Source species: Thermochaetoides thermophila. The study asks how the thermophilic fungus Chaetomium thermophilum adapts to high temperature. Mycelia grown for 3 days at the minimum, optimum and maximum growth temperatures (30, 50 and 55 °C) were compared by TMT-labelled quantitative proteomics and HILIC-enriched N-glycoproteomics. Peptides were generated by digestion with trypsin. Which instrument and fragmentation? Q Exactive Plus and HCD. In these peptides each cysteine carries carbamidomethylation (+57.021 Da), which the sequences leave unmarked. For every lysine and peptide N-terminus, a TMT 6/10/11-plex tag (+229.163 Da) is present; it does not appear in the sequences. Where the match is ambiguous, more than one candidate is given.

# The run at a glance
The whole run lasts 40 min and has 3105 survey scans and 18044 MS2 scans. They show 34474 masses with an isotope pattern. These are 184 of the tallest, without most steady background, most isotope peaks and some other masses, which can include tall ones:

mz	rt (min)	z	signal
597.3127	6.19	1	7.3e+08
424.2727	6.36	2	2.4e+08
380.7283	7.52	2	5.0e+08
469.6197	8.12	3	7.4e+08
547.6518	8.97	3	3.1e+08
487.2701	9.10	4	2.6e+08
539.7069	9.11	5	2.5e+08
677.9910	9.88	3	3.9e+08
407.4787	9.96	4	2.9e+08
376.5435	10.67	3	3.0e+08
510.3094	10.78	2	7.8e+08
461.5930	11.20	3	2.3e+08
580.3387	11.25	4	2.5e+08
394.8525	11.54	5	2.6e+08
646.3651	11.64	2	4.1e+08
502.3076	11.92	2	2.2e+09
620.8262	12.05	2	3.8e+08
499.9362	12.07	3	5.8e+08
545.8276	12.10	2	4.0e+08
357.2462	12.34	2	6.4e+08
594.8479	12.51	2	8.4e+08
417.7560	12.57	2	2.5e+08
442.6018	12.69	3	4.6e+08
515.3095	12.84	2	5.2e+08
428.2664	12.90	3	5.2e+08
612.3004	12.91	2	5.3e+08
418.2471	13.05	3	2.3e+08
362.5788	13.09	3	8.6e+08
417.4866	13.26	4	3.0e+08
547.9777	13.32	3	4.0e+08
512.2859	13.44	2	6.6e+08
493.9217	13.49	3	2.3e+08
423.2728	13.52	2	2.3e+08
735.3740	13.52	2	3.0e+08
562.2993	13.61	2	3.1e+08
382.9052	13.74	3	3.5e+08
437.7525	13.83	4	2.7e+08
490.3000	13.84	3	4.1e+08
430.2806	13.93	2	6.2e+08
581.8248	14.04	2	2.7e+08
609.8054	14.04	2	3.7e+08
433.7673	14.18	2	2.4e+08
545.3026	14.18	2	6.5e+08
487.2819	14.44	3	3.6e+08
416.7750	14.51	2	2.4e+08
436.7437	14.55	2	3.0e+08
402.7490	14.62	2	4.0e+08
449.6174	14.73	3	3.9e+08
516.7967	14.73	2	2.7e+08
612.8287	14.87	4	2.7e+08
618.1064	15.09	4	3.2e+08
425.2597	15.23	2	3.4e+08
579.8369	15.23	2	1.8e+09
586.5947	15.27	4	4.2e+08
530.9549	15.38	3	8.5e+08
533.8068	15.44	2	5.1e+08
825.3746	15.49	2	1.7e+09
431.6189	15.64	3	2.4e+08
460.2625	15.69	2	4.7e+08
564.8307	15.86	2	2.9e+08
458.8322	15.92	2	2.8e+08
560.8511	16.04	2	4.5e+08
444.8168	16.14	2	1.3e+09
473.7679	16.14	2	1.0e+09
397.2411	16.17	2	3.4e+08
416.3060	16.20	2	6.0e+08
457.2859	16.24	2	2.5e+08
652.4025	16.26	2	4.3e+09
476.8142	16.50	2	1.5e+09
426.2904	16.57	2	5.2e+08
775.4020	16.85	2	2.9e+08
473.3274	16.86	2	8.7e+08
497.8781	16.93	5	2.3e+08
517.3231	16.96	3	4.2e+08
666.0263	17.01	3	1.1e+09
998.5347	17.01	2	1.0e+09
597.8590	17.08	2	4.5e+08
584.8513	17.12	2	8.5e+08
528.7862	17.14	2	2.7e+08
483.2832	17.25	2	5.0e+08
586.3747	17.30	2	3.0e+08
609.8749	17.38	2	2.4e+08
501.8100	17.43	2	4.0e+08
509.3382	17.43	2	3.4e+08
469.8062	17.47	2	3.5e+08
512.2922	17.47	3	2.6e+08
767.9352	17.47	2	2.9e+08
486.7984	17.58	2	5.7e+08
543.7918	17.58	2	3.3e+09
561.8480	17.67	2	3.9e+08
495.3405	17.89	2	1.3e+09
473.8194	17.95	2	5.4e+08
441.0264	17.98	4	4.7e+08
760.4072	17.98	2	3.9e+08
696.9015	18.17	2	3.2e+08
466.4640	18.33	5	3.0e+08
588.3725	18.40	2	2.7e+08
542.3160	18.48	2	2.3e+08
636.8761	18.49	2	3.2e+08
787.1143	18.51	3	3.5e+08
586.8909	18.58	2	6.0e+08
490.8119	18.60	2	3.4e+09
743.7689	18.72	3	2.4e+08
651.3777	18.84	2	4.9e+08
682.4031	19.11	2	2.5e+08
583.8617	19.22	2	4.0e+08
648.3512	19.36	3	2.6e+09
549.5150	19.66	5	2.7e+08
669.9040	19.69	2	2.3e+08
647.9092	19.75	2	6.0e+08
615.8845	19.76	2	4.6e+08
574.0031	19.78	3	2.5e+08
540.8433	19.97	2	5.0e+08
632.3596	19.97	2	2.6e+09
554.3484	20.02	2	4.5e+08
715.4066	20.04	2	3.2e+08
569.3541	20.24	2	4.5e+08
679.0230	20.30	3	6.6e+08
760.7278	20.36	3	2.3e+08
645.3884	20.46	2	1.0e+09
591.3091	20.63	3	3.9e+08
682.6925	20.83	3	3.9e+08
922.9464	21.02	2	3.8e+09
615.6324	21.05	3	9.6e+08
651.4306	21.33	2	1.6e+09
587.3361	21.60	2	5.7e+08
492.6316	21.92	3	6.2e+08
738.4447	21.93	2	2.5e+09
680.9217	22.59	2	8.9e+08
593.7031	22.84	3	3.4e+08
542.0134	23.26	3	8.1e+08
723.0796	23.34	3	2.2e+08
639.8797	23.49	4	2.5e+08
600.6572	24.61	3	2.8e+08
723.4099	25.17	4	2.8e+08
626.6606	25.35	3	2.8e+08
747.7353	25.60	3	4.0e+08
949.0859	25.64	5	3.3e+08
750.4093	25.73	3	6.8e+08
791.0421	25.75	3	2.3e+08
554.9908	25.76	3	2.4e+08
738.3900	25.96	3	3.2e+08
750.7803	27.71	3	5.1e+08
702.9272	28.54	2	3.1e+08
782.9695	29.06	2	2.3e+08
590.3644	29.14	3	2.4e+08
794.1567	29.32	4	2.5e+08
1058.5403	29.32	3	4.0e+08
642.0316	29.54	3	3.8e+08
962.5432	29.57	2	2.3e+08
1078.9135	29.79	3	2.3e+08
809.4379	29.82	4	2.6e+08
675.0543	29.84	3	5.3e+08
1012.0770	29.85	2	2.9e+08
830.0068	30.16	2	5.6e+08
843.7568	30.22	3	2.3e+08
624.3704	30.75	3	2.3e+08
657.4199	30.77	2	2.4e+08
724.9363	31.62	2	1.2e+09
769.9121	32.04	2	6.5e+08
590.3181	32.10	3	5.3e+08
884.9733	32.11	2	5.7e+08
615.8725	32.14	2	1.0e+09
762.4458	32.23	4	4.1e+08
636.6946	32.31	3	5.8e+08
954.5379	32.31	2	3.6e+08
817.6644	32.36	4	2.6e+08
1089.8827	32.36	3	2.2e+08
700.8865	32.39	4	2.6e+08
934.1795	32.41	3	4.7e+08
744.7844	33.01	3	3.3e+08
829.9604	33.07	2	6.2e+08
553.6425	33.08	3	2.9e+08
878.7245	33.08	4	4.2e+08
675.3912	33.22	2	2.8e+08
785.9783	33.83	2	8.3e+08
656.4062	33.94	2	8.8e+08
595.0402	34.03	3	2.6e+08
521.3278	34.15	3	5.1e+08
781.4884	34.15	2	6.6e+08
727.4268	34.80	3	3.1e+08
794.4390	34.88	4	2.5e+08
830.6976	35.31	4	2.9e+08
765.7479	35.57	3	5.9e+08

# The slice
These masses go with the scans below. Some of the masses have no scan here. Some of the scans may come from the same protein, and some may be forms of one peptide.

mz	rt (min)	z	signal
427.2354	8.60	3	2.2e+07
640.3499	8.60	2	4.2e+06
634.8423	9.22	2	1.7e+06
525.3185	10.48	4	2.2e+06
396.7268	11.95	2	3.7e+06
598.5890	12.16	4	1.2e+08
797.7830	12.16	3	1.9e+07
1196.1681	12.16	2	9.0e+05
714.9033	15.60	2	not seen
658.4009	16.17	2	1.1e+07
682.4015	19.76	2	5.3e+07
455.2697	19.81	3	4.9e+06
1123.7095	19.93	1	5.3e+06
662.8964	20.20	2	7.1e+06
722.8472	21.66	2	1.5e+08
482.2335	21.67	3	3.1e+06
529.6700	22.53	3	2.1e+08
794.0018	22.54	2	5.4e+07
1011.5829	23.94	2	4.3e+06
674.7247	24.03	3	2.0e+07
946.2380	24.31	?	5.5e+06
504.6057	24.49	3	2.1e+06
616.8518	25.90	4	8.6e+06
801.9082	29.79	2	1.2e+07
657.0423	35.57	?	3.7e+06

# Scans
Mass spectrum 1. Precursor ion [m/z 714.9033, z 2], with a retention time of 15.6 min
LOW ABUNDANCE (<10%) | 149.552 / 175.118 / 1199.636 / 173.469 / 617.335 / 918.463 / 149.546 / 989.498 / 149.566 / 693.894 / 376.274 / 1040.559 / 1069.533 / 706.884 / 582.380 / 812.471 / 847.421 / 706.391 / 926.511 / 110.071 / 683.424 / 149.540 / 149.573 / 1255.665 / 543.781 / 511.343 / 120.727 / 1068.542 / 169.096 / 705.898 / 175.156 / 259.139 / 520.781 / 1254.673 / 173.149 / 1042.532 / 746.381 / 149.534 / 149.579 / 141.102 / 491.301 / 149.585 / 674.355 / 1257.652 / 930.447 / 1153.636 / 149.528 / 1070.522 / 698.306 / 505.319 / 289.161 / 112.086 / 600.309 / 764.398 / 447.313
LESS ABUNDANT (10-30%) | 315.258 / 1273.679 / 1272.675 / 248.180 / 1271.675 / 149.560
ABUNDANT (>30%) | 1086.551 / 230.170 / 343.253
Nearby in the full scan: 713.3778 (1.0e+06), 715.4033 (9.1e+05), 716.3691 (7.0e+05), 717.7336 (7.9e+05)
Explained peaks: 175.118 -> y1 +R; 617.335 -> y5; 746.381 -> y6 +E; 847.421 -> y7 +T; 918.463 -> y8 +A; 989.498 -> y9 +A; 1086.551 -> y10 +P; 543.781 -> y10++; 343.253 -> b1 +L; 511.343 -> b3 +PA; 582.380 -> b4 +A; 683.424 -> b5 +T; 812.471 -> b6 +E; 926.511 -> b7 +N; 1040.559 -> b8 +N; 1153.636 -> b9 +I; 259.139 -> y2-NH3; 600.309 -> y5-NH3; 1068.542 -> y10-H2O; 1069.533 -> y10-NH3; 315.258 -> a1; 705.898 -> precursor-H2O++; 706.391 -> precursor-NH3++; 141.102 -> int PA-CO; 169.096 -> int PA; 112.086 -> immonium R-NH3; 230.170 -> tag ion
Peptide matches:
* LPAATENNITR (confidence 0.99)

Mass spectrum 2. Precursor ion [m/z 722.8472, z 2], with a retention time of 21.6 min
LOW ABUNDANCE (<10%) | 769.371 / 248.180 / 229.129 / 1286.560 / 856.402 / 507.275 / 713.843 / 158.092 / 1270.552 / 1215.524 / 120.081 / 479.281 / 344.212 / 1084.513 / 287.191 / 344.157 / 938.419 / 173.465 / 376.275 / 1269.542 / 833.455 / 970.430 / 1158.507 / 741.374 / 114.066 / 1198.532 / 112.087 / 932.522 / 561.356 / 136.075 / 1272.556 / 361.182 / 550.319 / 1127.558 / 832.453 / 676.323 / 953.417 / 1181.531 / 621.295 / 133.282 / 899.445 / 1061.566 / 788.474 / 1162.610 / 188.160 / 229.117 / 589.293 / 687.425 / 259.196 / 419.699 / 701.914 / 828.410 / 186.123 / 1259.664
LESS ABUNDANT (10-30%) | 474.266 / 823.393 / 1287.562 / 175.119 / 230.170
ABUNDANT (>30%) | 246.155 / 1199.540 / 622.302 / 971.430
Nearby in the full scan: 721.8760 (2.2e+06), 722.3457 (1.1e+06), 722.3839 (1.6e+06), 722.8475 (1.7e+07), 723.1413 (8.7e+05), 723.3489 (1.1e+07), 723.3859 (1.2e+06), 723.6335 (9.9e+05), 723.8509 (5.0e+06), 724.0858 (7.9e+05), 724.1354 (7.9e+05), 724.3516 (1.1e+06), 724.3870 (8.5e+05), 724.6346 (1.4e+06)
Explained peaks: 175.119 -> y1 +R; 246.155 -> y2 +A; 361.182 -> y3 +D; 474.266 -> y4 +L; 589.293 -> y5 +D; 676.323 -> y6 +S; 823.393 -> y7 +F; 938.419 -> y8 +D; 1158.507 -> y10 +GY; 287.191 -> b1 +G; 344.212 -> b2 +G; 507.275 -> b3 +Y; 622.302 -> b4 +D; 769.371 -> b5 +F; 856.402 -> b6 +S; 971.430 -> b7 +D; 1084.513 -> b8 +L; 1199.540 -> b9 +D; 158.092 -> y1-NH3; 229.129 -> y2-NH3; 344.157 -> y3-NH3; 953.417 -> b7-H2O; 1181.531 -> b9-H2O; 259.196 -> a1; 479.281 -> a3; 741.374 -> a5; 828.410 -> a6; 713.843 -> precursor-H2O++; 229.117 -> int DL; 112.087 -> immonium R-NH3; 120.081 -> immonium F; 136.075 -> immonium Y; 230.170 -> tag ion
Peptide matches:
* GGYDFSDLDAR (confidence 0.99)

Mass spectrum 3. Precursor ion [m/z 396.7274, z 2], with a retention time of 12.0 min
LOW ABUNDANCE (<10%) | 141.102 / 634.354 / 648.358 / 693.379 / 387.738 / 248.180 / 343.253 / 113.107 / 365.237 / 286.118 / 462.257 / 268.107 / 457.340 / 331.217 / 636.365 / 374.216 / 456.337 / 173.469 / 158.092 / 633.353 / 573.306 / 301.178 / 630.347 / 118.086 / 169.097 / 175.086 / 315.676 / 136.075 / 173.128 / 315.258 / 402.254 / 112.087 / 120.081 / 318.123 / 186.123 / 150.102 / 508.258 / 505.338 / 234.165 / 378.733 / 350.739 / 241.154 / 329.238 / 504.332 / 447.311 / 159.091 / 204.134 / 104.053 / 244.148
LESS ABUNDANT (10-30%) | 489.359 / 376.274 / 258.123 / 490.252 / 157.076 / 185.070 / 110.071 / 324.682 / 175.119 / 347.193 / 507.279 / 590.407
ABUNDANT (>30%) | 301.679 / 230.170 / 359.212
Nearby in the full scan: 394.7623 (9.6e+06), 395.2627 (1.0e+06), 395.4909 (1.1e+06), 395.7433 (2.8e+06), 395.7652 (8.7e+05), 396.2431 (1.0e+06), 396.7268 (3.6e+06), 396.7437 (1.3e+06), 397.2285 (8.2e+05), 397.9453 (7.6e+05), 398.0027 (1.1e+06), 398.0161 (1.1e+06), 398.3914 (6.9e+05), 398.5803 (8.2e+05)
Explained peaks: -
Peptide matches: unidentified

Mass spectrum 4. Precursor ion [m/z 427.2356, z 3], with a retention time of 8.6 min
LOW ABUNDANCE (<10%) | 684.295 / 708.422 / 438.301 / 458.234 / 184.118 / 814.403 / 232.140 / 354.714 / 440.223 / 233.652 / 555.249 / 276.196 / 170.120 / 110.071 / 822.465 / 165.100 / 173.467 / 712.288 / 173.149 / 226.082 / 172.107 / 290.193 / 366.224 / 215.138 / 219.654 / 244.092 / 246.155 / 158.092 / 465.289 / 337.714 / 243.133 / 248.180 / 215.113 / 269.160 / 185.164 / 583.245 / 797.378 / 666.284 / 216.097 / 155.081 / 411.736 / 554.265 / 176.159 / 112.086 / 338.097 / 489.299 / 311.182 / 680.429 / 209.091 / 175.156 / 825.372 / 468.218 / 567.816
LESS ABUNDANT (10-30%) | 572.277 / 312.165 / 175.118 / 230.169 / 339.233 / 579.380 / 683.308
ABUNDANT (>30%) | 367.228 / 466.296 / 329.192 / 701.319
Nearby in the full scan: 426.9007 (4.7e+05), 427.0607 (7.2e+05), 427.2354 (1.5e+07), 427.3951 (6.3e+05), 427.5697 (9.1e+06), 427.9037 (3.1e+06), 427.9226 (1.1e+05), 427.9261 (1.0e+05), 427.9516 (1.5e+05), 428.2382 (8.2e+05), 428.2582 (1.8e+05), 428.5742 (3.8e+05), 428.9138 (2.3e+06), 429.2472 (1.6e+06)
Explained peaks: 175.118 -> y1 +R; 232.140 -> y2 +G; 329.192 -> y3 +P; 165.100 -> y3++; 458.234 -> y4 +E; 572.277 -> y5 +N; 701.319 -> y6 +E; 814.403 -> y7 +L; 367.228 -> b1 +H; 184.118 -> b1++; 466.296 -> b2 +V; 233.652 -> b2++; 579.380 -> b3 +L; 290.193 -> b3++; 708.422 -> b4 +E; 354.714 -> b4++; 822.465 -> b5 +N; 411.736 -> b5++; 158.092 -> y1-NH3; 215.113 -> y2-NH3; 311.182 -> y3-H2O; 312.165 -> y3-NH3; 440.223 -> y4-H2O; 554.265 -> y5-H2O; 555.249 -> y5-NH3; 683.308 -> y6-H2O; 684.295 -> y6-NH3; 797.378 -> y7-NH3; 339.233 -> a1; 438.301 -> a2; 680.429 -> a4; 155.081 -> int PG; 215.138 -> int LE-CO; 216.097 -> int EN-CO; 226.082 -> int EN-H2O; 243.133 -> int LE; 244.092 -> int EN; 110.071 -> immonium H; 112.086 -> immonium R-NH3; 230.169 -> tag ion
Peptide matches:
* HVLENEPGR (confidence 0.99)

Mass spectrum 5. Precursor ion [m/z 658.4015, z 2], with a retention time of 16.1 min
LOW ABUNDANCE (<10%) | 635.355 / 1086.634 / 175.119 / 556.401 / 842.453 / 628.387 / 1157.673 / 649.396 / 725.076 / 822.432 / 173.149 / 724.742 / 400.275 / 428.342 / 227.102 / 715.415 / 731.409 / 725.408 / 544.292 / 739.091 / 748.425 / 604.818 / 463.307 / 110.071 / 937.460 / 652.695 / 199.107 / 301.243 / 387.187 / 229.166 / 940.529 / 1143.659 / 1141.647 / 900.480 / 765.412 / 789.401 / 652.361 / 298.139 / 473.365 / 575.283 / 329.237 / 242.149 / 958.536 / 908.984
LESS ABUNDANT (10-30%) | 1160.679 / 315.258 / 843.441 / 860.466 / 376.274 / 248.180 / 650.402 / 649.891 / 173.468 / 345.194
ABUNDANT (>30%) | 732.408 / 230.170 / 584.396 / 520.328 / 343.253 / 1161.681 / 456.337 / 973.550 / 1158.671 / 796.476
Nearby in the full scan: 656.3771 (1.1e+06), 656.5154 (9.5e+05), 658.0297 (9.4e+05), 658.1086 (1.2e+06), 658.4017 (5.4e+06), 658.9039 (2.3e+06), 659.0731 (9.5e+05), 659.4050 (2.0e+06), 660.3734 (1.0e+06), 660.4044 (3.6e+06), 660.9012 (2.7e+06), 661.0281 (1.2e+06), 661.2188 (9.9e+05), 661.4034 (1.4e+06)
Explained peaks: 376.274 -> y1 +K; 463.307 -> y2 +S; 520.328 -> y3 +G; 635.355 -> y4 +D; 732.408 -> y5 +P; 860.466 -> y6 +Q; 973.550 -> y7 +I; 343.253 -> b1 +I; 456.337 -> b2 +I; 584.396 -> b3 +Q; 796.476 -> b5 +PD; 940.529 -> b7 +GS; 842.453 -> y6-H2O; 843.441 -> y6-NH3; 315.258 -> a1; 428.342 -> a2; 556.401 -> a3; 649.396 -> precursor-H2O++; 649.891 -> precursor-NH3++; 242.149 -> int IQ; 230.170 -> tag ion
Peptide matches:
* IIQPDGSK (confidence 0.99)

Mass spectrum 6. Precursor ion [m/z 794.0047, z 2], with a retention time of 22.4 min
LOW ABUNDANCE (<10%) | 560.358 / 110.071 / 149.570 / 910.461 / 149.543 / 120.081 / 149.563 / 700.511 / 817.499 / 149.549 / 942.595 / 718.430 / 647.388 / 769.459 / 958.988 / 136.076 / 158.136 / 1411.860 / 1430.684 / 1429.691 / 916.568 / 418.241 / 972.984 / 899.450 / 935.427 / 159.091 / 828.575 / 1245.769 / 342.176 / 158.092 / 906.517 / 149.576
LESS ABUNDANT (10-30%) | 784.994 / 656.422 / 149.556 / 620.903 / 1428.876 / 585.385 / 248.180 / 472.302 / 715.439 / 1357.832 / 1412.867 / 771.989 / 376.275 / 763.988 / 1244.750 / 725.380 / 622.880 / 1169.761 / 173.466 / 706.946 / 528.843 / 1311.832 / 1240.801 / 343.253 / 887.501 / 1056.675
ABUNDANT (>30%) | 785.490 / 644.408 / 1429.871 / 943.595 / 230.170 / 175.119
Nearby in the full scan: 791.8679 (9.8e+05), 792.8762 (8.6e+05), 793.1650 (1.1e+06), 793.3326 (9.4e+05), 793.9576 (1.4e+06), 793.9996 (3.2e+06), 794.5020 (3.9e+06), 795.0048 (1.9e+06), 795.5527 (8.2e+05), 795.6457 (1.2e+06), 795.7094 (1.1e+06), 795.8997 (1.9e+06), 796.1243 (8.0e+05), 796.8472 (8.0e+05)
Explained peaks: 175.119 -> y1 +R; 418.241 -> y4 +AAT; 644.408 -> y6 +II; 1244.750 -> y9 +KQD; 622.880 -> y9++; 343.253 -> b1 +L; 700.511 -> b2 +K; 828.575 -> b3 +Q; 943.595 -> b4 +D; 1056.675 -> b5 +I; 528.843 -> b5++; 1169.761 -> b6 +I; 585.385 -> b6++; 1240.801 -> b7 +A; 620.903 -> b7++; 1311.832 -> b8 +A; 656.422 -> b8++; 706.946 -> b9++ +T; 158.092 -> y1-NH3; 784.994 -> precursor-H2O++; 785.490 -> precursor-NH3++; 230.170 -> tag ion
Peptide matches:
* LKQDIIAATR (confidence 0.99)

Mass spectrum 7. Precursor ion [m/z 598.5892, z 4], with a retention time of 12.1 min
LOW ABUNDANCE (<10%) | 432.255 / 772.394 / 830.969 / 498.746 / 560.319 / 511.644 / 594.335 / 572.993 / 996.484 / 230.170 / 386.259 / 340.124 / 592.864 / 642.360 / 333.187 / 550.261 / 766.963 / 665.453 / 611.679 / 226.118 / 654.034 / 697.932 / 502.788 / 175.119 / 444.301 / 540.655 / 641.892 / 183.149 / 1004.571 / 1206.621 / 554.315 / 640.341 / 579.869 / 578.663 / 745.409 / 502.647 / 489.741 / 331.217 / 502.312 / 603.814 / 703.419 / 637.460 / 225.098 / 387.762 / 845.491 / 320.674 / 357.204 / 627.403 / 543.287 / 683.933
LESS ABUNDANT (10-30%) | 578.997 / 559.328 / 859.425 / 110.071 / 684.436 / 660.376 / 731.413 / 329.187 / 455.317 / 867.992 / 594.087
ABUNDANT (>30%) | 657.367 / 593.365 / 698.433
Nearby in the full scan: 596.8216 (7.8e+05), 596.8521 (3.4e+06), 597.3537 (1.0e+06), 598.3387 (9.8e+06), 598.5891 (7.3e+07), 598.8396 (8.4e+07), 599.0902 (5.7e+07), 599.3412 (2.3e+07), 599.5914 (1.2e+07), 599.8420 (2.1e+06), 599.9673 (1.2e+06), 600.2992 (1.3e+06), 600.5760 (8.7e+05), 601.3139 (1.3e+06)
Explained peaks: 175.119 -> y1 +R; 333.187 -> y3 +AS; 432.255 -> y4 +V; 560.319 -> y5 +Q; 657.367 -> y6 +P; 329.187 -> y6++; 772.394 -> y7 +D; 859.425 -> y8 +S; 996.484 -> y9 +H; 498.746 -> y9++; 1206.621 -> y11 +PI; 603.814 -> y11++; 830.969 -> y13++ +PK; 554.315 -> y13+++; 611.679 -> y15+++ +TA; 331.217 -> b1 +T; 444.301 -> b2 +I; 559.328 -> b3 +D; 660.376 -> b4 +T; 731.413 -> b5 +A; 593.365 -> b7++ +PK; 641.892 -> b8++ +P; 698.433 -> b9++ +I; 766.963 -> b10++ +H; 511.644 -> b10+++; 540.655 -> b11+++ +S; 867.992 -> b12++ +D; 578.997 -> b12+++; 654.034 -> b14+++ +PQ; 543.287 -> y5-NH3; 640.341 -> y6-NH3; 320.674 -> y6-NH3++; 489.741 -> y9-H2O++; 642.360 -> b4-H2O; 703.419 -> a5; 594.087 -> precursor-H2O++++; 594.335 -> precursor-NH3++++; 225.098 -> int HS; 226.118 -> int PQ; 340.124 -> int HSD; 455.317 -> int PK; 550.261 -> int PIHSD; 627.403 -> int TAPK; 665.453 -> int PKPI; 110.071 -> immonium H; 230.170 -> tag ion
Peptide matches:
* TIDTAPKPIHSDPQVASR (confidence 0.99)

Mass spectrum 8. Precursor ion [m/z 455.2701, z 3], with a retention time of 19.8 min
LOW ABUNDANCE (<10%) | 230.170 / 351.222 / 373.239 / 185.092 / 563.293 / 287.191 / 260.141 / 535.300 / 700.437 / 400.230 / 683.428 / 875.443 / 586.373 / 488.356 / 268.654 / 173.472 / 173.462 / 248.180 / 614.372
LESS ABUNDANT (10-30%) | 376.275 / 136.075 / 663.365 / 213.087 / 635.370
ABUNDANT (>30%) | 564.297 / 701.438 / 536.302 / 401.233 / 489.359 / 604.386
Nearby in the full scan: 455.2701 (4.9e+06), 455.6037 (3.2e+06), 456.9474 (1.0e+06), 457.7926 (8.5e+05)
Explained peaks: 376.275 -> y1 +K; 489.359 -> y2 +I; 604.386 -> y3 +D; 701.438 -> y4 +P; 351.222 -> y4++; 287.191 -> b1 +G; 401.233 -> b2 +N; 564.297 -> b3 +Y; 663.365 -> b4 +V; 875.443 -> b6 +PD; 586.373 -> y3-H2O; 683.428 -> y4-H2O; 373.239 -> a2; 536.302 -> a3; 635.370 -> a4; 185.092 -> int PD-CO; 213.087 -> int PD; 136.075 -> immonium Y; 230.170 -> tag ion
Peptide matches:
* GNYVPDIK (confidence 0.99)

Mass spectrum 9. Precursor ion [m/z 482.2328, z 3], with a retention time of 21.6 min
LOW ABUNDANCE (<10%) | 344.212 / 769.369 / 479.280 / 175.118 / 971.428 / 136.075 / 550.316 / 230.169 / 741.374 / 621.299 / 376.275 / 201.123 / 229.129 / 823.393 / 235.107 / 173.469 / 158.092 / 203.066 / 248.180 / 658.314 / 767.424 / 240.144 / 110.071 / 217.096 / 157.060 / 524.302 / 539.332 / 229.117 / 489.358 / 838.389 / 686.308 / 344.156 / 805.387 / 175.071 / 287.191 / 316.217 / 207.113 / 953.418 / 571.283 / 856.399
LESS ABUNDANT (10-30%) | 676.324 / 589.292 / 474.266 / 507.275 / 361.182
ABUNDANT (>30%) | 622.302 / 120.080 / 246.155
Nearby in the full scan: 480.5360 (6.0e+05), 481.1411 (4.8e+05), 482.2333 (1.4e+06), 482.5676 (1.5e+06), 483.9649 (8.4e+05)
The same neutral mass as scan 2, in a different charge state and at about the same time. Recurring here: that scan's b7, y1, y2, y3, y4, y5, y6 and y7.
Explained peaks: 175.118 -> y1 +R; 246.155 -> y2 +A; 361.182 -> y3 +D; 474.266 -> y4 +L; 589.292 -> y5 +D; 676.324 -> y6 +S; 823.393 -> y7 +F; 287.191 -> b1 +G; 344.212 -> b2 +G; 507.275 -> b3 +Y; 622.302 -> b4 +D; 769.369 -> b5 +F; 856.399 -> b6 +S; 971.428 -> b7 +D; 158.092 -> y1-NH3; 229.129 -> y2-NH3; 344.156 -> y3-NH3; 571.283 -> y5-H2O; 658.314 -> y6-H2O; 805.387 -> y7-H2O; 838.389 -> b6-H2O; 953.418 -> b7-H2O; 316.217 -> a2; 479.280 -> a3; 741.374 -> a5; 175.071 -> int SD-CO; 201.123 -> int DL-CO; 203.066 -> int SD; 207.113 -> int FS-CO; 217.096 -> int FS-H2O; 229.117 -> int DL; 235.107 -> int FS; 120.080 -> immonium F; 136.075 -> immonium Y; 230.169 -> tag ion
Peptide matches:
* GGYDFSDLDAR (confidence 0.99)

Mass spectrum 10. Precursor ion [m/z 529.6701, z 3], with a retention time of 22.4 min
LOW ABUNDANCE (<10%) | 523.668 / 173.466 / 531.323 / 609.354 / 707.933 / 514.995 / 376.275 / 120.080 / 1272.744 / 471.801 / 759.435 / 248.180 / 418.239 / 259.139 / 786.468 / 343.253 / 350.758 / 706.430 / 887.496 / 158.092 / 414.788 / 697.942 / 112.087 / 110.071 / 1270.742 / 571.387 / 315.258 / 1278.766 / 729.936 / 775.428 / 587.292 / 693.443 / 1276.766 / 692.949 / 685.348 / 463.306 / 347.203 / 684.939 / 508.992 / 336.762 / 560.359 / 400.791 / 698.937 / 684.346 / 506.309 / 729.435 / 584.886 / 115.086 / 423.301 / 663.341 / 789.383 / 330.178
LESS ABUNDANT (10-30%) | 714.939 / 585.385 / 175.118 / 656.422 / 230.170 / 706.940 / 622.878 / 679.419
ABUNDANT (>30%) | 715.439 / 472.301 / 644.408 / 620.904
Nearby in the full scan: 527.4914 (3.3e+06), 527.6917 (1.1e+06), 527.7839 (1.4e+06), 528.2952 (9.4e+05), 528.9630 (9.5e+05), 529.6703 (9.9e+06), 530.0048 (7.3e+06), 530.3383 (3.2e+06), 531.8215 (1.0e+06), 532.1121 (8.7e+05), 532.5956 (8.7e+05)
Same neutral mass as scan 6, in a different charge state and at about the same time. Shared peaks include that scan's b6++, b7++, b8++, b9++, y1, y4, y6 and y9++.
Explained peaks: 175.118 -> y1 +R; 347.203 -> y3 +AT; 418.239 -> y4 +A; 531.323 -> y5 +I; 644.408 -> y6 +I; 759.435 -> y7 +D; 887.496 -> y8 +Q; 622.878 -> y9++ +K; 343.253 -> b1 +L; 350.758 -> b2++ +K; 414.788 -> b3++ +Q; 472.301 -> b4++ +D; 585.385 -> b6++ +II; 620.904 -> b7++ +A; 656.422 -> b8++ +A; 706.940 -> b9++ +T; 158.092 -> y1-NH3; 259.139 -> y2-NH3; 330.178 -> y3-NH3; 697.942 -> b9-H2O++; 315.258 -> a1; 523.668 -> precursor-H2O+++; 112.087 -> immonium R-NH3; 230.170 -> tag ion
Peptide matches:
* LKQDIIAATR (confidence 0.99)

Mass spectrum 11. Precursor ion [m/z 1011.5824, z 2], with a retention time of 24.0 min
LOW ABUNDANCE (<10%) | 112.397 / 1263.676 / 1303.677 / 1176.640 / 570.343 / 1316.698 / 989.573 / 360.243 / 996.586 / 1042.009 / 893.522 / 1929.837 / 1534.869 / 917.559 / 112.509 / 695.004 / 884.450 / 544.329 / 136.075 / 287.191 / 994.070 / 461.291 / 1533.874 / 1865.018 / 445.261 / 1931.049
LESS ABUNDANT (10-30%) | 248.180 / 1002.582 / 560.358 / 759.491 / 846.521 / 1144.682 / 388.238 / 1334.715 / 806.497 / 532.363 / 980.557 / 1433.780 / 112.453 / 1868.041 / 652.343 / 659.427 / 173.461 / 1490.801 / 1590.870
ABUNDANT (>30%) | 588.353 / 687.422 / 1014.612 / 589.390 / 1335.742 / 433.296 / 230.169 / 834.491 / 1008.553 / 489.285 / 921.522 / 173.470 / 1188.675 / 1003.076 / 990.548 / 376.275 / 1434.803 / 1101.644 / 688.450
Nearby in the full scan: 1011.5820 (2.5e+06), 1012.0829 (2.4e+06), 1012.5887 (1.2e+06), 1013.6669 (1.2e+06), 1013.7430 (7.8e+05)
Explained peaks: 376.275 -> y1 +K; 433.296 -> y2 +G; 532.363 -> y3 +V; 589.390 -> y4 +G; 688.450 -> y5 +V; 759.491 -> y6 +A; 846.521 -> y7 +S; 917.559 -> y8 +A; 1014.612 -> y9 +P; 1101.644 -> y10 +S; 1188.675 -> y11 +S; 1335.742 -> y12 +F; 1434.803 -> y13 +V; 1533.874 -> y14 +V; 287.191 -> b1 +G; 388.238 -> b2 +T; 489.285 -> b3 +T; 588.353 -> b4 +V; 687.422 -> b5 +V; 834.491 -> b6 +F; 921.522 -> b7 +S; 1008.553 -> b8 +S; 1176.640 -> b10 +PA; 1263.676 -> b11 +S; 1334.715 -> b12 +A; 1433.780 -> b13 +V; 1490.801 -> b14 +G; 570.343 -> b4-H2O; 990.548 -> b8-H2O; 1316.698 -> b12-H2O; 360.243 -> a2; 461.291 -> a3; 560.358 -> a4; 659.427 -> a5; 806.497 -> a6; 893.522 -> a7; 980.557 -> a8; 1002.582 -> precursor-H2O++; 1003.076 -> precursor-NH3++; 230.169 -> tag ion; 1534.869 -> y14 M+1
Peptide matches:
* GTTVVFSSPASAVGVGK (confidence 0.99)

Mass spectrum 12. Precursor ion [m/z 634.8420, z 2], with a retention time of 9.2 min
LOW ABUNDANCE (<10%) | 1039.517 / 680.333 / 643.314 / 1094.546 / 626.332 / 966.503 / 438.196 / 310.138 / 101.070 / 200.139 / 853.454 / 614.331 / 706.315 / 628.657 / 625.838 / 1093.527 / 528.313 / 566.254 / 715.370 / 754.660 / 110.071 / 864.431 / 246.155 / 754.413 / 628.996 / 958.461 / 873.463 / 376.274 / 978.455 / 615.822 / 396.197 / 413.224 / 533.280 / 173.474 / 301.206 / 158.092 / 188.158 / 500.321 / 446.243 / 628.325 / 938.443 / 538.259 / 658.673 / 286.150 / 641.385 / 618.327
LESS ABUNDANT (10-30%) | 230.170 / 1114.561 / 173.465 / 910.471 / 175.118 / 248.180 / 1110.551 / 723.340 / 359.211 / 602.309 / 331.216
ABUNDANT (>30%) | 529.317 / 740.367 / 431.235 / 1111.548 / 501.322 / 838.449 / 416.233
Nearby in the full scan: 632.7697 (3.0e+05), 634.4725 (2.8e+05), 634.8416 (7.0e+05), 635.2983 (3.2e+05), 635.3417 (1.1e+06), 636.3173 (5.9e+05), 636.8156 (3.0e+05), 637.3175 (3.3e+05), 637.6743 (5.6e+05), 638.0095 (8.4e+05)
Explained peaks: 175.118 -> y1 +R; 431.235 -> y3 +QQ; 643.314 -> y5 +PD; 740.367 -> y6 +P; 853.454 -> y7 +I; 910.471 -> y8 +G; 359.211 -> b1 +E; 416.233 -> b2 +G; 529.317 -> b3 +I; 838.449 -> b6 +PPD; 966.503 -> b7 +Q; 158.092 -> y1-NH3; 286.150 -> y2-NH3; 413.224 -> y3-H2O; 723.340 -> y6-NH3; 331.216 -> a1; 501.322 -> a3; 625.838 -> precursor-H2O++; 626.332 -> precursor-NH3++; 310.138 -> int PPD; 438.196 -> int PPDQ; 566.254 -> int PPDQQ; 101.070 -> immonium Q; 230.170 -> tag ion
Peptide matches:
* EGIPPDQQR (confidence 0.99)

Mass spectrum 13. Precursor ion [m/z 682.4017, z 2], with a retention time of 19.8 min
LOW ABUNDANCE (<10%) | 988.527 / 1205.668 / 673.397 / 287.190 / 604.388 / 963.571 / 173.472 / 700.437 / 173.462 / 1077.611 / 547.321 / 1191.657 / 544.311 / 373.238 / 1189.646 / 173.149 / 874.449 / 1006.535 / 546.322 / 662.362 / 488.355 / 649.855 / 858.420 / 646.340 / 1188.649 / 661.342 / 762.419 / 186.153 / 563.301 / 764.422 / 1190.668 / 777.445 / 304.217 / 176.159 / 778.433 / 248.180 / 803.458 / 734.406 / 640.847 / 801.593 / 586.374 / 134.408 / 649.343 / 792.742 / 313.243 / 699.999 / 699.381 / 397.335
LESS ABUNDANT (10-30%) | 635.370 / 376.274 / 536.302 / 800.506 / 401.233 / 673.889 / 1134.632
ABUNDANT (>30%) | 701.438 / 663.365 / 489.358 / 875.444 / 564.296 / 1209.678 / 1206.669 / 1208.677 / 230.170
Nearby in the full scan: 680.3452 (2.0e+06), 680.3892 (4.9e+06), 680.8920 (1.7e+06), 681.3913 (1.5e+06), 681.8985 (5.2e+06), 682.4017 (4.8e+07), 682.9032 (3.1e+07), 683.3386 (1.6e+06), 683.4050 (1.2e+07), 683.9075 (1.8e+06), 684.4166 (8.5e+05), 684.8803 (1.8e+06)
The same neutral mass as scan 8, in a different charge state and at about the same time. Shared peaks include that scan's b2, b3, b4, b6, y1, y2, y3 and y4.
Explained peaks: 376.274 -> y1 +K; 489.358 -> y2 +I; 604.388 -> y3 +D; 701.438 -> y4 +P; 800.506 -> y5 +V; 963.571 -> y6 +Y; 1077.611 -> y7 +N; 287.190 -> b1 +G; 401.233 -> b2 +N; 564.296 -> b3 +Y; 663.365 -> b4 +V; 875.444 -> b6 +PD; 988.527 -> b7 +I; 586.374 -> y3-H2O; 646.340 -> b4-NH3; 858.420 -> b6-NH3; 373.238 -> a2; 536.302 -> a3; 635.370 -> a4; 673.397 -> precursor-H2O++; 673.889 -> precursor-NH3++; 230.170 -> tag ion
Peptide matches:
* GNYVPDIK (confidence 0.99)

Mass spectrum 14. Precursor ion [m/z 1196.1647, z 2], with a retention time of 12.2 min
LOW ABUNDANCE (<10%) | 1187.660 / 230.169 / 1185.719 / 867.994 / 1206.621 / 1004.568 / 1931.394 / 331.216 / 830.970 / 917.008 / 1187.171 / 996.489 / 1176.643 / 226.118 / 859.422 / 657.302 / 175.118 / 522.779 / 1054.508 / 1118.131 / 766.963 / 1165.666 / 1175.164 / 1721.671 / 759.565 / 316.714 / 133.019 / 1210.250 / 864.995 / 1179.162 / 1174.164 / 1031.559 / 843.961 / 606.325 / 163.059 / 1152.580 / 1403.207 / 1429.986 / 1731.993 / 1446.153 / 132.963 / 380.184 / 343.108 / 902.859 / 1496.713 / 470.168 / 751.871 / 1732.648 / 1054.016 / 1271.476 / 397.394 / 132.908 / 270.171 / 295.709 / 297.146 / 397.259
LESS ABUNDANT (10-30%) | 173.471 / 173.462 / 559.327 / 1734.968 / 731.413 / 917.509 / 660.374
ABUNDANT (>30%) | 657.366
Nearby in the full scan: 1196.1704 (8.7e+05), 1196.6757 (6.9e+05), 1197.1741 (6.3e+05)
Same neutral mass as scan 7, in a different charge state and at about the same time. Recurring here: scan 7's b10++, b12++, y1, y6, y8, y9, y11 and y13++.
Explained peaks: 175.118 -> y1 +R; 657.366 -> y6; 859.422 -> y8 +SD; 996.489 -> y9 +H; 1206.621 -> y11 +PI; 830.970 -> y13++ +PK; 917.008 -> y15++ +TA; 331.216 -> b1 +T; 559.327 -> b3 +ID; 660.374 -> b4 +T; 731.413 -> b5 +A; 1185.719 -> b7 +PK; 766.963 -> b10++ +PIH; 1734.968 -> b12 +SD; 867.994 -> b12++; 1187.171 -> precursor-H2O++; 1187.660 -> precursor-NH3++; 226.118 -> int PQ; 230.169 -> tag ion; 917.509 -> y15++ M+1
Peptide matches:
* TIDTAPKPIHSDPQVASR (confidence 0.90)

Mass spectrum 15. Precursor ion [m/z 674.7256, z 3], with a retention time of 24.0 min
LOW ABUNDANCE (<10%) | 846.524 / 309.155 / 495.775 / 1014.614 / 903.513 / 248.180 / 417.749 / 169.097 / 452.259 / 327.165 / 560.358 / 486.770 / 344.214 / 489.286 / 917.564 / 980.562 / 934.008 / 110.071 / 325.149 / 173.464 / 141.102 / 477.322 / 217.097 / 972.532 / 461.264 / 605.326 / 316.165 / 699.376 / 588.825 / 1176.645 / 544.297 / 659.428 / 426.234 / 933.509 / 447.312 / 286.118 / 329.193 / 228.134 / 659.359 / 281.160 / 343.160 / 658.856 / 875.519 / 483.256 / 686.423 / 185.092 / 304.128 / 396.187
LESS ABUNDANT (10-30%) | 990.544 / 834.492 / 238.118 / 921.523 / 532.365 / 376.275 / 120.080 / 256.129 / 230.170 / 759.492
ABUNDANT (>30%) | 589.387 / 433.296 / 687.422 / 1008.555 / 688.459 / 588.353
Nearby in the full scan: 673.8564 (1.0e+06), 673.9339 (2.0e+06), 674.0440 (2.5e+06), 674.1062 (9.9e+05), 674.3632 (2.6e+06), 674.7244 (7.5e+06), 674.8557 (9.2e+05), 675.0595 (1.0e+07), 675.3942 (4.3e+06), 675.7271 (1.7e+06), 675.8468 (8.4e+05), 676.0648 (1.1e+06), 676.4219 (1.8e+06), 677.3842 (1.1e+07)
Same neutral mass as scan 11, in a different charge state and at about the same time. Shared peaks include scan 11's y2, y3, y4, y5, y6, y7, y8 and y9.
Explained peaks: 376.275 -> y1 +K; 433.296 -> y2 +G; 532.365 -> y3 +V; 589.387 -> y4 +G; 688.459 -> y5 +V; 759.492 -> y6 +A; 846.524 -> y7 +S; 917.564 -> y8 +A; 1014.614 -> y9 +P; 489.286 -> b3 +GTT; 588.353 -> b4 +V; 687.422 -> b5 +V; 834.492 -> b6 +F; 921.523 -> b7 +S; 1008.555 -> b8 +S; 1176.645 -> b10 +PA; 903.513 -> b7-H2O; 990.544 -> b8-H2O; 560.358 -> a4; 659.428 -> a5; 980.562 -> a8; 141.102 -> int PA-CO; 169.097 -> int PA; 185.092 -> int SP; 228.134 -> int AVG; 238.118 -> int SPA-H2O; 256.129 -> int SPA; 327.165 -> int PASA; 343.160 -> int SSPA; 426.234 -> int PASAV; 483.256 -> int PASAVG; 120.080 -> immonium F; 230.170 -> tag ion
Peptide matches:
* GTTVVFSSPASAVGVGK (confidence 0.99)

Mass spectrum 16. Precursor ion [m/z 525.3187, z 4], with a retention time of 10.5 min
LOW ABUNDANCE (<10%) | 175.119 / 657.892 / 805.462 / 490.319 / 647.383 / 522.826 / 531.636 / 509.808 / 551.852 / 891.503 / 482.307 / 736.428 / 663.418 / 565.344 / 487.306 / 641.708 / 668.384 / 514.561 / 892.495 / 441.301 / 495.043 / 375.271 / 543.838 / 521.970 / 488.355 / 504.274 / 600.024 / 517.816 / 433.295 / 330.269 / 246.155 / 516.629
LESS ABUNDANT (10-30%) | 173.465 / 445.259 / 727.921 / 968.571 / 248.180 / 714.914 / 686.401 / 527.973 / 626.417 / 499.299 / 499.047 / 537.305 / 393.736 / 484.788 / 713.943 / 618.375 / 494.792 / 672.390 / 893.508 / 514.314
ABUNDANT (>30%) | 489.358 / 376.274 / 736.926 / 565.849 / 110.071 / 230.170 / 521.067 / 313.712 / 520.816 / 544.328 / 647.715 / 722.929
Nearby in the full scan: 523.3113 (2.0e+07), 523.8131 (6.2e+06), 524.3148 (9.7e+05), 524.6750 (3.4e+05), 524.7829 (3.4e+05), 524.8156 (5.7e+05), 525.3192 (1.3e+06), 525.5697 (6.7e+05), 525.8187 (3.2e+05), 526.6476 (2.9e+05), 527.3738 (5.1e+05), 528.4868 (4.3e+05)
Explained peaks: 376.274 -> y1 +K; 489.358 -> y2 +L; 626.417 -> y3 +H; 313.712 -> y3++; 968.571 -> y7; 484.788 -> y7++; 663.418 -> y8++ +K; 713.943 -> y9++ +T; 600.024 -> y13+++; 445.259 -> b3 +ASG; 544.328 -> b4 +V; 672.390 -> b5 +Q; 565.849 -> b7++ +TK; 657.892 -> b9++ +PS; 686.401 -> b10++ +G; 736.926 -> b11++ +T; 805.462 -> b12++ +H; 537.305 -> b12+++; 727.921 -> b11-H2O++; 520.816 -> precursor-H2O++++; 521.067 -> precursor-NH3++++; 110.071 -> immonium H; 230.170 -> tag ion
Peptide matches:
* ASGVQTKPSGTHLK (confidence 0.99)

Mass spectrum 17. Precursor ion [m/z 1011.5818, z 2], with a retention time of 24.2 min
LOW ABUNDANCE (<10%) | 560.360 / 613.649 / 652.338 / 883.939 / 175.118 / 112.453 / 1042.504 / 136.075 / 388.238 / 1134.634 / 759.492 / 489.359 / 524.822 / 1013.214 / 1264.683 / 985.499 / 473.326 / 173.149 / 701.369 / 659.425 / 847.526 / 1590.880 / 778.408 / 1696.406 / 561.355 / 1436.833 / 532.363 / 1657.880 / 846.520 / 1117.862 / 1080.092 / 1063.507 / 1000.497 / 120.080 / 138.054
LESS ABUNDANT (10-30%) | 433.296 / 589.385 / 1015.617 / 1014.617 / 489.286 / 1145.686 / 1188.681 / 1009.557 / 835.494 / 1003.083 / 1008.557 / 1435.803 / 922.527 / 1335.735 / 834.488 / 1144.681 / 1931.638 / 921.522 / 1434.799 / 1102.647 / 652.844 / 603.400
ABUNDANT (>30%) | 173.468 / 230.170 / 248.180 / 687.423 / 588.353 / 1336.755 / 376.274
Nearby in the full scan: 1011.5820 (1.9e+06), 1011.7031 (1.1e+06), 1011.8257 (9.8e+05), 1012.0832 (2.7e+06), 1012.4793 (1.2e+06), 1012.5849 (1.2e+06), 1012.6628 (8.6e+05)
The same precursor as scan 11 and at about the same time. The peaks in common include that scan's y3, y4, y6, y7, y9, y11, y12 and y13.
Explained peaks: 376.274 -> y1 +K; 433.296 -> y2 +G; 532.363 -> y3 +V; 589.385 -> y4 +G; 759.492 -> y6 +AV; 846.520 -> y7 +S; 1014.617 -> y9 +PA; 1188.681 -> y11 +SS; 1335.735 -> y12 +F; 1434.799 -> y13 +V; 388.238 -> b2 +GT; 489.286 -> b3 +T; 588.353 -> b4 +V; 687.423 -> b5 +V; 834.488 -> b6 +F; 921.522 -> b7 +S; 1008.557 -> b8 +S; 560.360 -> a4; 659.425 -> a5; 120.080 -> immonium F; 230.170 -> tag ion; 847.526 -> y7 M+1; 1009.557 -> b8 M+1; 1015.617 -> y9 M+1; 1435.803 -> y13 M+1
Peptide matches:
* GTTVVFSSPASAVGVGK (confidence 0.99)

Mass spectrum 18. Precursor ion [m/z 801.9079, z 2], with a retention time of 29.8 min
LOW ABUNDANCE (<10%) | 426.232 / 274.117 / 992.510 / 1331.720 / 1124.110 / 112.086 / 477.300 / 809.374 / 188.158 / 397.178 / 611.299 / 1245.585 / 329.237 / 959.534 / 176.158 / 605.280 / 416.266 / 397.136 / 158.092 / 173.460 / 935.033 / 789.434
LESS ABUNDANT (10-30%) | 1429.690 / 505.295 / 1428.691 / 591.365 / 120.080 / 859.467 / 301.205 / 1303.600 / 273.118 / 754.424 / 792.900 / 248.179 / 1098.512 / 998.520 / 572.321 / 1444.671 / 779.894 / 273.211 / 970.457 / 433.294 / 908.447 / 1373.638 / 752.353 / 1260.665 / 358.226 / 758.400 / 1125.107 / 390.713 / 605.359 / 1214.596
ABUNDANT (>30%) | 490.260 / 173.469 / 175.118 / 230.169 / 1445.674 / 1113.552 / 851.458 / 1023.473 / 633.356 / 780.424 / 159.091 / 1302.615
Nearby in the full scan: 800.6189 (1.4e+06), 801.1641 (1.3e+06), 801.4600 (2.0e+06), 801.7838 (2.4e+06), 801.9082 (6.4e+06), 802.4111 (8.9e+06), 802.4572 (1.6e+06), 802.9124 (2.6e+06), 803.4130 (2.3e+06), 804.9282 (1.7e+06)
Explained peaks: 175.118 -> y1 +R; 490.260 -> y4 +TVD; 605.280 -> y5 +D; 752.353 -> y6 +F; 970.457 -> y8 +FA; 1098.512 -> y9 +Q; 1245.585 -> y10 +F; 1302.615 -> y11 +G; 301.205 -> b1 +A; 358.226 -> b2 +G; 505.295 -> b3 +F; 633.356 -> b4 +Q; 780.424 -> b5 +F; 851.458 -> b6 +A; 998.520 -> b7 +F; 1113.552 -> b8 +D; 1214.596 -> b9 +T; 1428.691 -> b11 +VD; 158.092 -> y1-NH3; 273.118 -> y2-NH3; 273.211 -> a1; 477.300 -> a3; 605.359 -> a4; 792.900 -> precursor-H2O++; 112.086 -> immonium R-NH3; 120.080 -> immonium F; 230.169 -> tag ion; 1429.690 -> b11 M+1
Peptide matches:
* AGFQFAFDTVDR (confidence 0.99)
Apparently also in the isolation window: ASGFCGVDWVDVQYGTGK, charge 3, m/z 802.07; its peaks: 433.294 -> y2; 591.365 -> y4; 754.424 -> y5; 809.374 -> b6; 908.447 -> b7; 1023.473 -> b8

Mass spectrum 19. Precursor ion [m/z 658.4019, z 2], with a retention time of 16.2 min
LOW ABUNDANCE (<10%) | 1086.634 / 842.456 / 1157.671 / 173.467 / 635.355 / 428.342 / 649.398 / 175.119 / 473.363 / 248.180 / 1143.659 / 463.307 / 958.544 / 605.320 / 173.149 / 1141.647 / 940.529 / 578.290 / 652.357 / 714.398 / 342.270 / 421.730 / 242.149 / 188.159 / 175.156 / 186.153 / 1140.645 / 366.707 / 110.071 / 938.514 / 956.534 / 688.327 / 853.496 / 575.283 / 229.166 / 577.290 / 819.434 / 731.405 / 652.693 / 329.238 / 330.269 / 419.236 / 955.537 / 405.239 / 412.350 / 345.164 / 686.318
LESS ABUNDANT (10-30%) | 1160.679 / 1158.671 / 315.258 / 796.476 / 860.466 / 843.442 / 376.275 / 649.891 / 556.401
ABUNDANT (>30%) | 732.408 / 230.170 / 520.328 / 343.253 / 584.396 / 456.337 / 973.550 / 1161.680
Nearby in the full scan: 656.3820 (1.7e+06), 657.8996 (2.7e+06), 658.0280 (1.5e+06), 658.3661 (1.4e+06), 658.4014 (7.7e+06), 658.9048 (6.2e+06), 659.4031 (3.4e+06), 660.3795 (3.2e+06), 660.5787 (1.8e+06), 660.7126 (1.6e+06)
The same precursor as scan 5 and at about the same time. The peaks in common include that scan's b7, y1, y2, y3, y4, y5, y6 and y7.
Explained peaks: 376.275 -> y1 +K; 463.307 -> y2 +S; 520.328 -> y3 +G; 635.355 -> y4 +D; 732.408 -> y5 +P; 366.707 -> y5++; 860.466 -> y6 +Q; 973.550 -> y7 +I; 343.253 -> b1 +I; 456.337 -> b2 +I; 584.396 -> b3 +Q; 796.476 -> b5 +PD; 853.496 -> b6 +G; 940.529 -> b7 +S; 714.398 -> y5-H2O; 842.456 -> y6-H2O; 843.442 -> y6-NH3; 421.730 -> y6-H2O++; 955.537 -> y7-H2O; 315.258 -> a1; 428.342 -> a2; 556.401 -> a3; 649.398 -> precursor-H2O++; 649.891 -> precursor-NH3++; 242.149 -> int IQ; 230.170 -> tag ion
Peptide matches:
* IIQPDGSK (confidence 0.99)

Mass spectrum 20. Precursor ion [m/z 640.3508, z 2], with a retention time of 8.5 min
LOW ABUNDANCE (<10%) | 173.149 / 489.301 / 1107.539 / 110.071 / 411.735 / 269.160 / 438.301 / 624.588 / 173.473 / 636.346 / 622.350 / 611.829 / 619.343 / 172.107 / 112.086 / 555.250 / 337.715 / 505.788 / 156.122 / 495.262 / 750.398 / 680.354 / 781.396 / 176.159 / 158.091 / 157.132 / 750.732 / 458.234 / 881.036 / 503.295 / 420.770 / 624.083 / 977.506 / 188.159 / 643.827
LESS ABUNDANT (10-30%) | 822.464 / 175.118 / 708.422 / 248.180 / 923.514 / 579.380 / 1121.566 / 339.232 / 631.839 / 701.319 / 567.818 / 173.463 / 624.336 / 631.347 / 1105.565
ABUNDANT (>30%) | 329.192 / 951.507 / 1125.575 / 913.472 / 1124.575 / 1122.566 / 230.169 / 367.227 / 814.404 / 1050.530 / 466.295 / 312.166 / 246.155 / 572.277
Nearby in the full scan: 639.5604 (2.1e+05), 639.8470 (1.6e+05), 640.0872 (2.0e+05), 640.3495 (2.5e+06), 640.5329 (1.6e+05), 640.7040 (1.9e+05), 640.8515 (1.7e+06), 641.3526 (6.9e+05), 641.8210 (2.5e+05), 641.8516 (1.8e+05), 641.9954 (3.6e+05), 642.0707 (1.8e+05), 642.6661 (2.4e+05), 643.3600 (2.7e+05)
Same neutral mass as scan 4, in a different charge state and at about the same time. The peaks in common include scan 4's b5, b5++, y1, y3, y4, y5, y6 and y7.
Explained peaks: 175.118 -> y1 +R; 329.192 -> y3 +PG; 458.234 -> y4 +E; 572.277 -> y5 +N; 701.319 -> y6 +E; 814.404 -> y7 +L; 913.472 -> y8 +V; 367.227 -> b1 +H; 466.295 -> b2 +V; 579.380 -> b3 +L; 708.422 -> b4 +E; 822.464 -> b5 +N; 411.735 -> b5++; 951.507 -> b6 +E; 158.091 -> y1-NH3; 312.166 -> y3-NH3; 555.250 -> y5-NH3; 339.232 -> a1; 438.301 -> a2; 923.514 -> a6; 631.347 -> precursor-H2O++; 631.839 -> precursor-NH3++; 110.071 -> immonium H; 112.086 -> immonium R-NH3; 230.169 -> tag ion
Peptide matches:
* HVLENEPGR (confidence 0.99)

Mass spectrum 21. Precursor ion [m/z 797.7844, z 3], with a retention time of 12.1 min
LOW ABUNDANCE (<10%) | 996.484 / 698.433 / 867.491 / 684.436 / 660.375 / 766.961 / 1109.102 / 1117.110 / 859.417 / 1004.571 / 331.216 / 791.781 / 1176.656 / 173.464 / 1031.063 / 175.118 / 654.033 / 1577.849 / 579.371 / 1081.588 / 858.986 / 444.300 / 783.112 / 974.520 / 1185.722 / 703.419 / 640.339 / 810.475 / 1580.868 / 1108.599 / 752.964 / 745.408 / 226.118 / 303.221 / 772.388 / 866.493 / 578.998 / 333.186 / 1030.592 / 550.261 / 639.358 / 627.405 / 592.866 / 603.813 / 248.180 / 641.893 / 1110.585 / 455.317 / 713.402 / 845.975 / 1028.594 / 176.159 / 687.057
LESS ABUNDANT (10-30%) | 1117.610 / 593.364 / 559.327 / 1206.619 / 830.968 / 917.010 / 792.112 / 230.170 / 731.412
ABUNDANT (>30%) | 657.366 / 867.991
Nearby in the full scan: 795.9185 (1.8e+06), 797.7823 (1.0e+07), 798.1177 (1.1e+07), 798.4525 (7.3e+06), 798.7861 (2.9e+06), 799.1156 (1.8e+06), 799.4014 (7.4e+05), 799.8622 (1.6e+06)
The same neutral mass as scan 7, in a different charge state and at about the same time. Recurring here: scan 7's y3, y6, y7, y8, y9, y11, y11++ and y13++.
Explained peaks: 175.118 -> y1 +R; 333.186 -> y3 +AS; 657.366 -> y6 +PQV; 772.388 -> y7 +D; 859.417 -> y8 +S; 996.484 -> y9 +H; 1206.619 -> y11 +PI; 603.813 -> y11++; 830.968 -> y13++ +PK; 866.493 -> y14++ +A; 917.010 -> y15++ +T; 974.520 -> y16++ +D; 1031.063 -> y17++ +I; 331.216 -> b1 +T; 444.300 -> b2 +I; 559.327 -> b3 +D; 660.375 -> b4 +T; 731.412 -> b5 +A; 1185.722 -> b7 +PK; 593.364 -> b7++; 641.893 -> b8++ +P; 698.433 -> b9++ +I; 766.961 -> b10++ +H; 810.475 -> b11++ +S; 867.991 -> b12++ +D; 639.358 -> y6-H2O; 640.339 -> y6-NH3; 713.402 -> b5-H2O; 858.986 -> b12-H2O++; 303.221 -> a1; 703.419 -> a5; 791.781 -> precursor-H2O+++; 792.112 -> precursor-NH3+++; 226.118 -> int PQ; 455.317 -> int PK; 550.261 -> int PIHSD; 627.405 -> int TAPK; 230.170 -> tag ion
Peptide matches:
* TIDTAPKPIHSDPQVASR (confidence 0.99)

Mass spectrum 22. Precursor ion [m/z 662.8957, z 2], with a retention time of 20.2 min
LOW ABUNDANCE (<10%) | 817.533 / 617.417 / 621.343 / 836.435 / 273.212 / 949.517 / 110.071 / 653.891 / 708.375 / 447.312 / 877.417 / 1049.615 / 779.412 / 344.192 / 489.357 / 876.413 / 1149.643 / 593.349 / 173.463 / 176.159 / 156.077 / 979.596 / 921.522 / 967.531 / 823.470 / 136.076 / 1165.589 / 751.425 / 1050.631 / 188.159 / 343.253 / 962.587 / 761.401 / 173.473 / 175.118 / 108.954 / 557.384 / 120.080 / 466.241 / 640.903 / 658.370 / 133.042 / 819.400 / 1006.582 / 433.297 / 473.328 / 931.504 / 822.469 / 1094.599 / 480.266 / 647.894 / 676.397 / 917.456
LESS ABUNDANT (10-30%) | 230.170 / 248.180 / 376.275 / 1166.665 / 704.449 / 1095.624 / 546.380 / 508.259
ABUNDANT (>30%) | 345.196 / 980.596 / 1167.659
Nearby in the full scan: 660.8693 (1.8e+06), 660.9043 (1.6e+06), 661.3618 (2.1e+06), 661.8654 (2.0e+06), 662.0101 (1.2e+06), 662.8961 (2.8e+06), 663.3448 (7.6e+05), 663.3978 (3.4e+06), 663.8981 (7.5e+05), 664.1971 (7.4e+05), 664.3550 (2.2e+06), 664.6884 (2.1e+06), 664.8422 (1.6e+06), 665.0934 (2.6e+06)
Explained peaks: 376.275 -> y1 +K; 489.357 -> y2 +I; 546.380 -> y3 +G; 617.417 -> y4 +A; 704.449 -> y5 +S; 817.533 -> y6 +I; 980.596 -> y7 +Y; 345.196 -> b1 +N[Deamidated]; 508.259 -> b2 +Y; 621.343 -> b3 +I; 708.375 -> b4 +S; 779.412 -> b5 +A; 836.435 -> b6 +G; 949.517 -> b7 +I; 962.587 -> y7-H2O; 761.401 -> b5-H2O; 819.400 -> b6-NH3; 931.504 -> b7-H2O; 480.266 -> a2; 593.349 -> a3; 921.522 -> a7; 653.891 -> precursor-H2O++; 136.076 -> immonium Y; 230.170 -> tag ion
Peptide matches:
* N[Deamidated]YISAGIK (confidence 0.99)

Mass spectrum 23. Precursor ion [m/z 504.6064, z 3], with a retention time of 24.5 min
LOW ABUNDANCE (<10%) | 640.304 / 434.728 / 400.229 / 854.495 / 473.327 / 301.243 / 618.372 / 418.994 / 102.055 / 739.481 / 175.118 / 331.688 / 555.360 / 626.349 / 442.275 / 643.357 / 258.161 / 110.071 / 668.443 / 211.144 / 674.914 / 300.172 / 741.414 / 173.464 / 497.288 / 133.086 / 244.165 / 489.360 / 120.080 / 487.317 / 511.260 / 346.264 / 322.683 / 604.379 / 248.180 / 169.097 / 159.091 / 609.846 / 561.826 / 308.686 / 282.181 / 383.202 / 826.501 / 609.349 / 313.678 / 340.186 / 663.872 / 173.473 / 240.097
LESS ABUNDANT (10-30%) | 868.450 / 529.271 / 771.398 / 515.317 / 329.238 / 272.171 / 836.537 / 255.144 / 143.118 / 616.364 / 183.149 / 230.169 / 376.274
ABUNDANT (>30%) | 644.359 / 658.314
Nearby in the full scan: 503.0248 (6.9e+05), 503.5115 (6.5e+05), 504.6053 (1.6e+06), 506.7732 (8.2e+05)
Explained peaks: 175.118 -> y1 +R; 272.171 -> y2 +P; 400.229 -> y3 +Q; 529.271 -> y4 +E; 658.314 -> y5 +E; 771.398 -> y6 +L; 868.450 -> y7 +P; 434.728 -> y7++; 329.238 -> b1 +V; 515.317 -> b2 +W; 644.359 -> b3 +E; 741.414 -> b4 +P; 854.495 -> b5 +L; 255.144 -> y2-NH3; 383.202 -> y3-NH3; 511.260 -> y4-H2O; 640.304 -> y5-H2O; 626.349 -> b3-H2O; 301.243 -> a1; 487.317 -> a2; 616.364 -> a3; 826.501 -> a5; 183.149 -> int PL-CO; 211.144 -> int PL; 340.186 -> int EPL; 102.055 -> immonium E; 159.091 -> immonium W; 230.169 -> tag ion
Peptide matches:
* VWEPLEEQPR (confidence 0.90)

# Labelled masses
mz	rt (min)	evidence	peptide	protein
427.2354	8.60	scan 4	HVLENEPGR	CTHT_0025050
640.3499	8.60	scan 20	HVLENEPGR	CTHT_0025050
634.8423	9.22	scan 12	EGIPPDQQR	Putative ribosomal protein (G0S8G4)
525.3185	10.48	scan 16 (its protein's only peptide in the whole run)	ASGVQTKPSGTHLK	Putative suppressor of profilin protein (G0S7K3) (rests on one peptide)
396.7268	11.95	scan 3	unknown	-
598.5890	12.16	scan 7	TIDTAPKPIHSDPQVASR	O-methyltransferase C-terminal domain-containing protein (G0S1L6)
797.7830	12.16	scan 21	TIDTAPKPIHSDPQVASR	O-methyltransferase C-terminal domain-containing protein (G0S1L6)
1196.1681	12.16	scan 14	TIDTAPKPIHSDPQVASR	O-methyltransferase C-terminal domain-containing protein (G0S1L6)
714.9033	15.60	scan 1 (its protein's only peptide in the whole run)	LPAATENNITR	Non-specific serine/threonine protein kinase (G0S842) (rests on one peptide)
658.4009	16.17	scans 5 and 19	IIQPDGSK	CTHT_0025050
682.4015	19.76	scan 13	GNYVPDIK	CTHT_0025050
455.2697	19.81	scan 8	GNYVPDIK	CTHT_0025050
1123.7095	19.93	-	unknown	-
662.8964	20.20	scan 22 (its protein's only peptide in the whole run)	N[Deamidated]YISAGIK	Nuclear movement protein nudC (G0SF47) (rests on one peptide)
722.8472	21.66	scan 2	GGYDFSDLDAR	O-methyltransferase C-terminal domain-containing protein (G0S1L6)
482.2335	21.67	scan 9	GGYDFSDLDAR	O-methyltransferase C-terminal domain-containing protein (G0S1L6)
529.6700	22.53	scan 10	LKQDIIAATR	O-methyltransferase C-terminal domain-containing protein (G0S1L6)
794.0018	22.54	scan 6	LKQDIIAATR	O-methyltransferase C-terminal domain-containing protein (G0S1L6)
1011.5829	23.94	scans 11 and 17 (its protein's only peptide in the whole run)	GTTVVFSSPASAVGVGK	Uncharacterized protein (G0S6U1) (rests on one peptide)
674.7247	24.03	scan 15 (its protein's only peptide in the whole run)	GTTVVFSSPASAVGVGK	Uncharacterized protein (G0S6U1) (rests on one peptide)
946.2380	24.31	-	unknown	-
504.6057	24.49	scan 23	VWEPLEEQPR	-
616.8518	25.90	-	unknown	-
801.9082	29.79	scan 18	AGFQFAFDTVDR	O-methyltransferase C-terminal domain-containing protein (G0S1L6)
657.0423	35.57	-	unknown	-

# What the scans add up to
- Scans 2, 6, 7, 9, 10, 14, 18 and 21: 4 peptides of O-methyltransferase C-terminal domain-containing protein (CTHT_0014040, G0S1L6, Chaetomium thermophilum). These scans cover residues 133-142, 272-283, 324-334 and 369-386 of its 523 residues.
- Scans 4, 5, 8, 13, 19 and 20: 3 peptides of Pyruvate dehydrogenase complex protein X component, mitochondrial (CTHT_0025050, G0S5Q0, Chaetomium thermophilum). These scans cover residues 94-101, 353-360 and 431-439 of its 442 residues.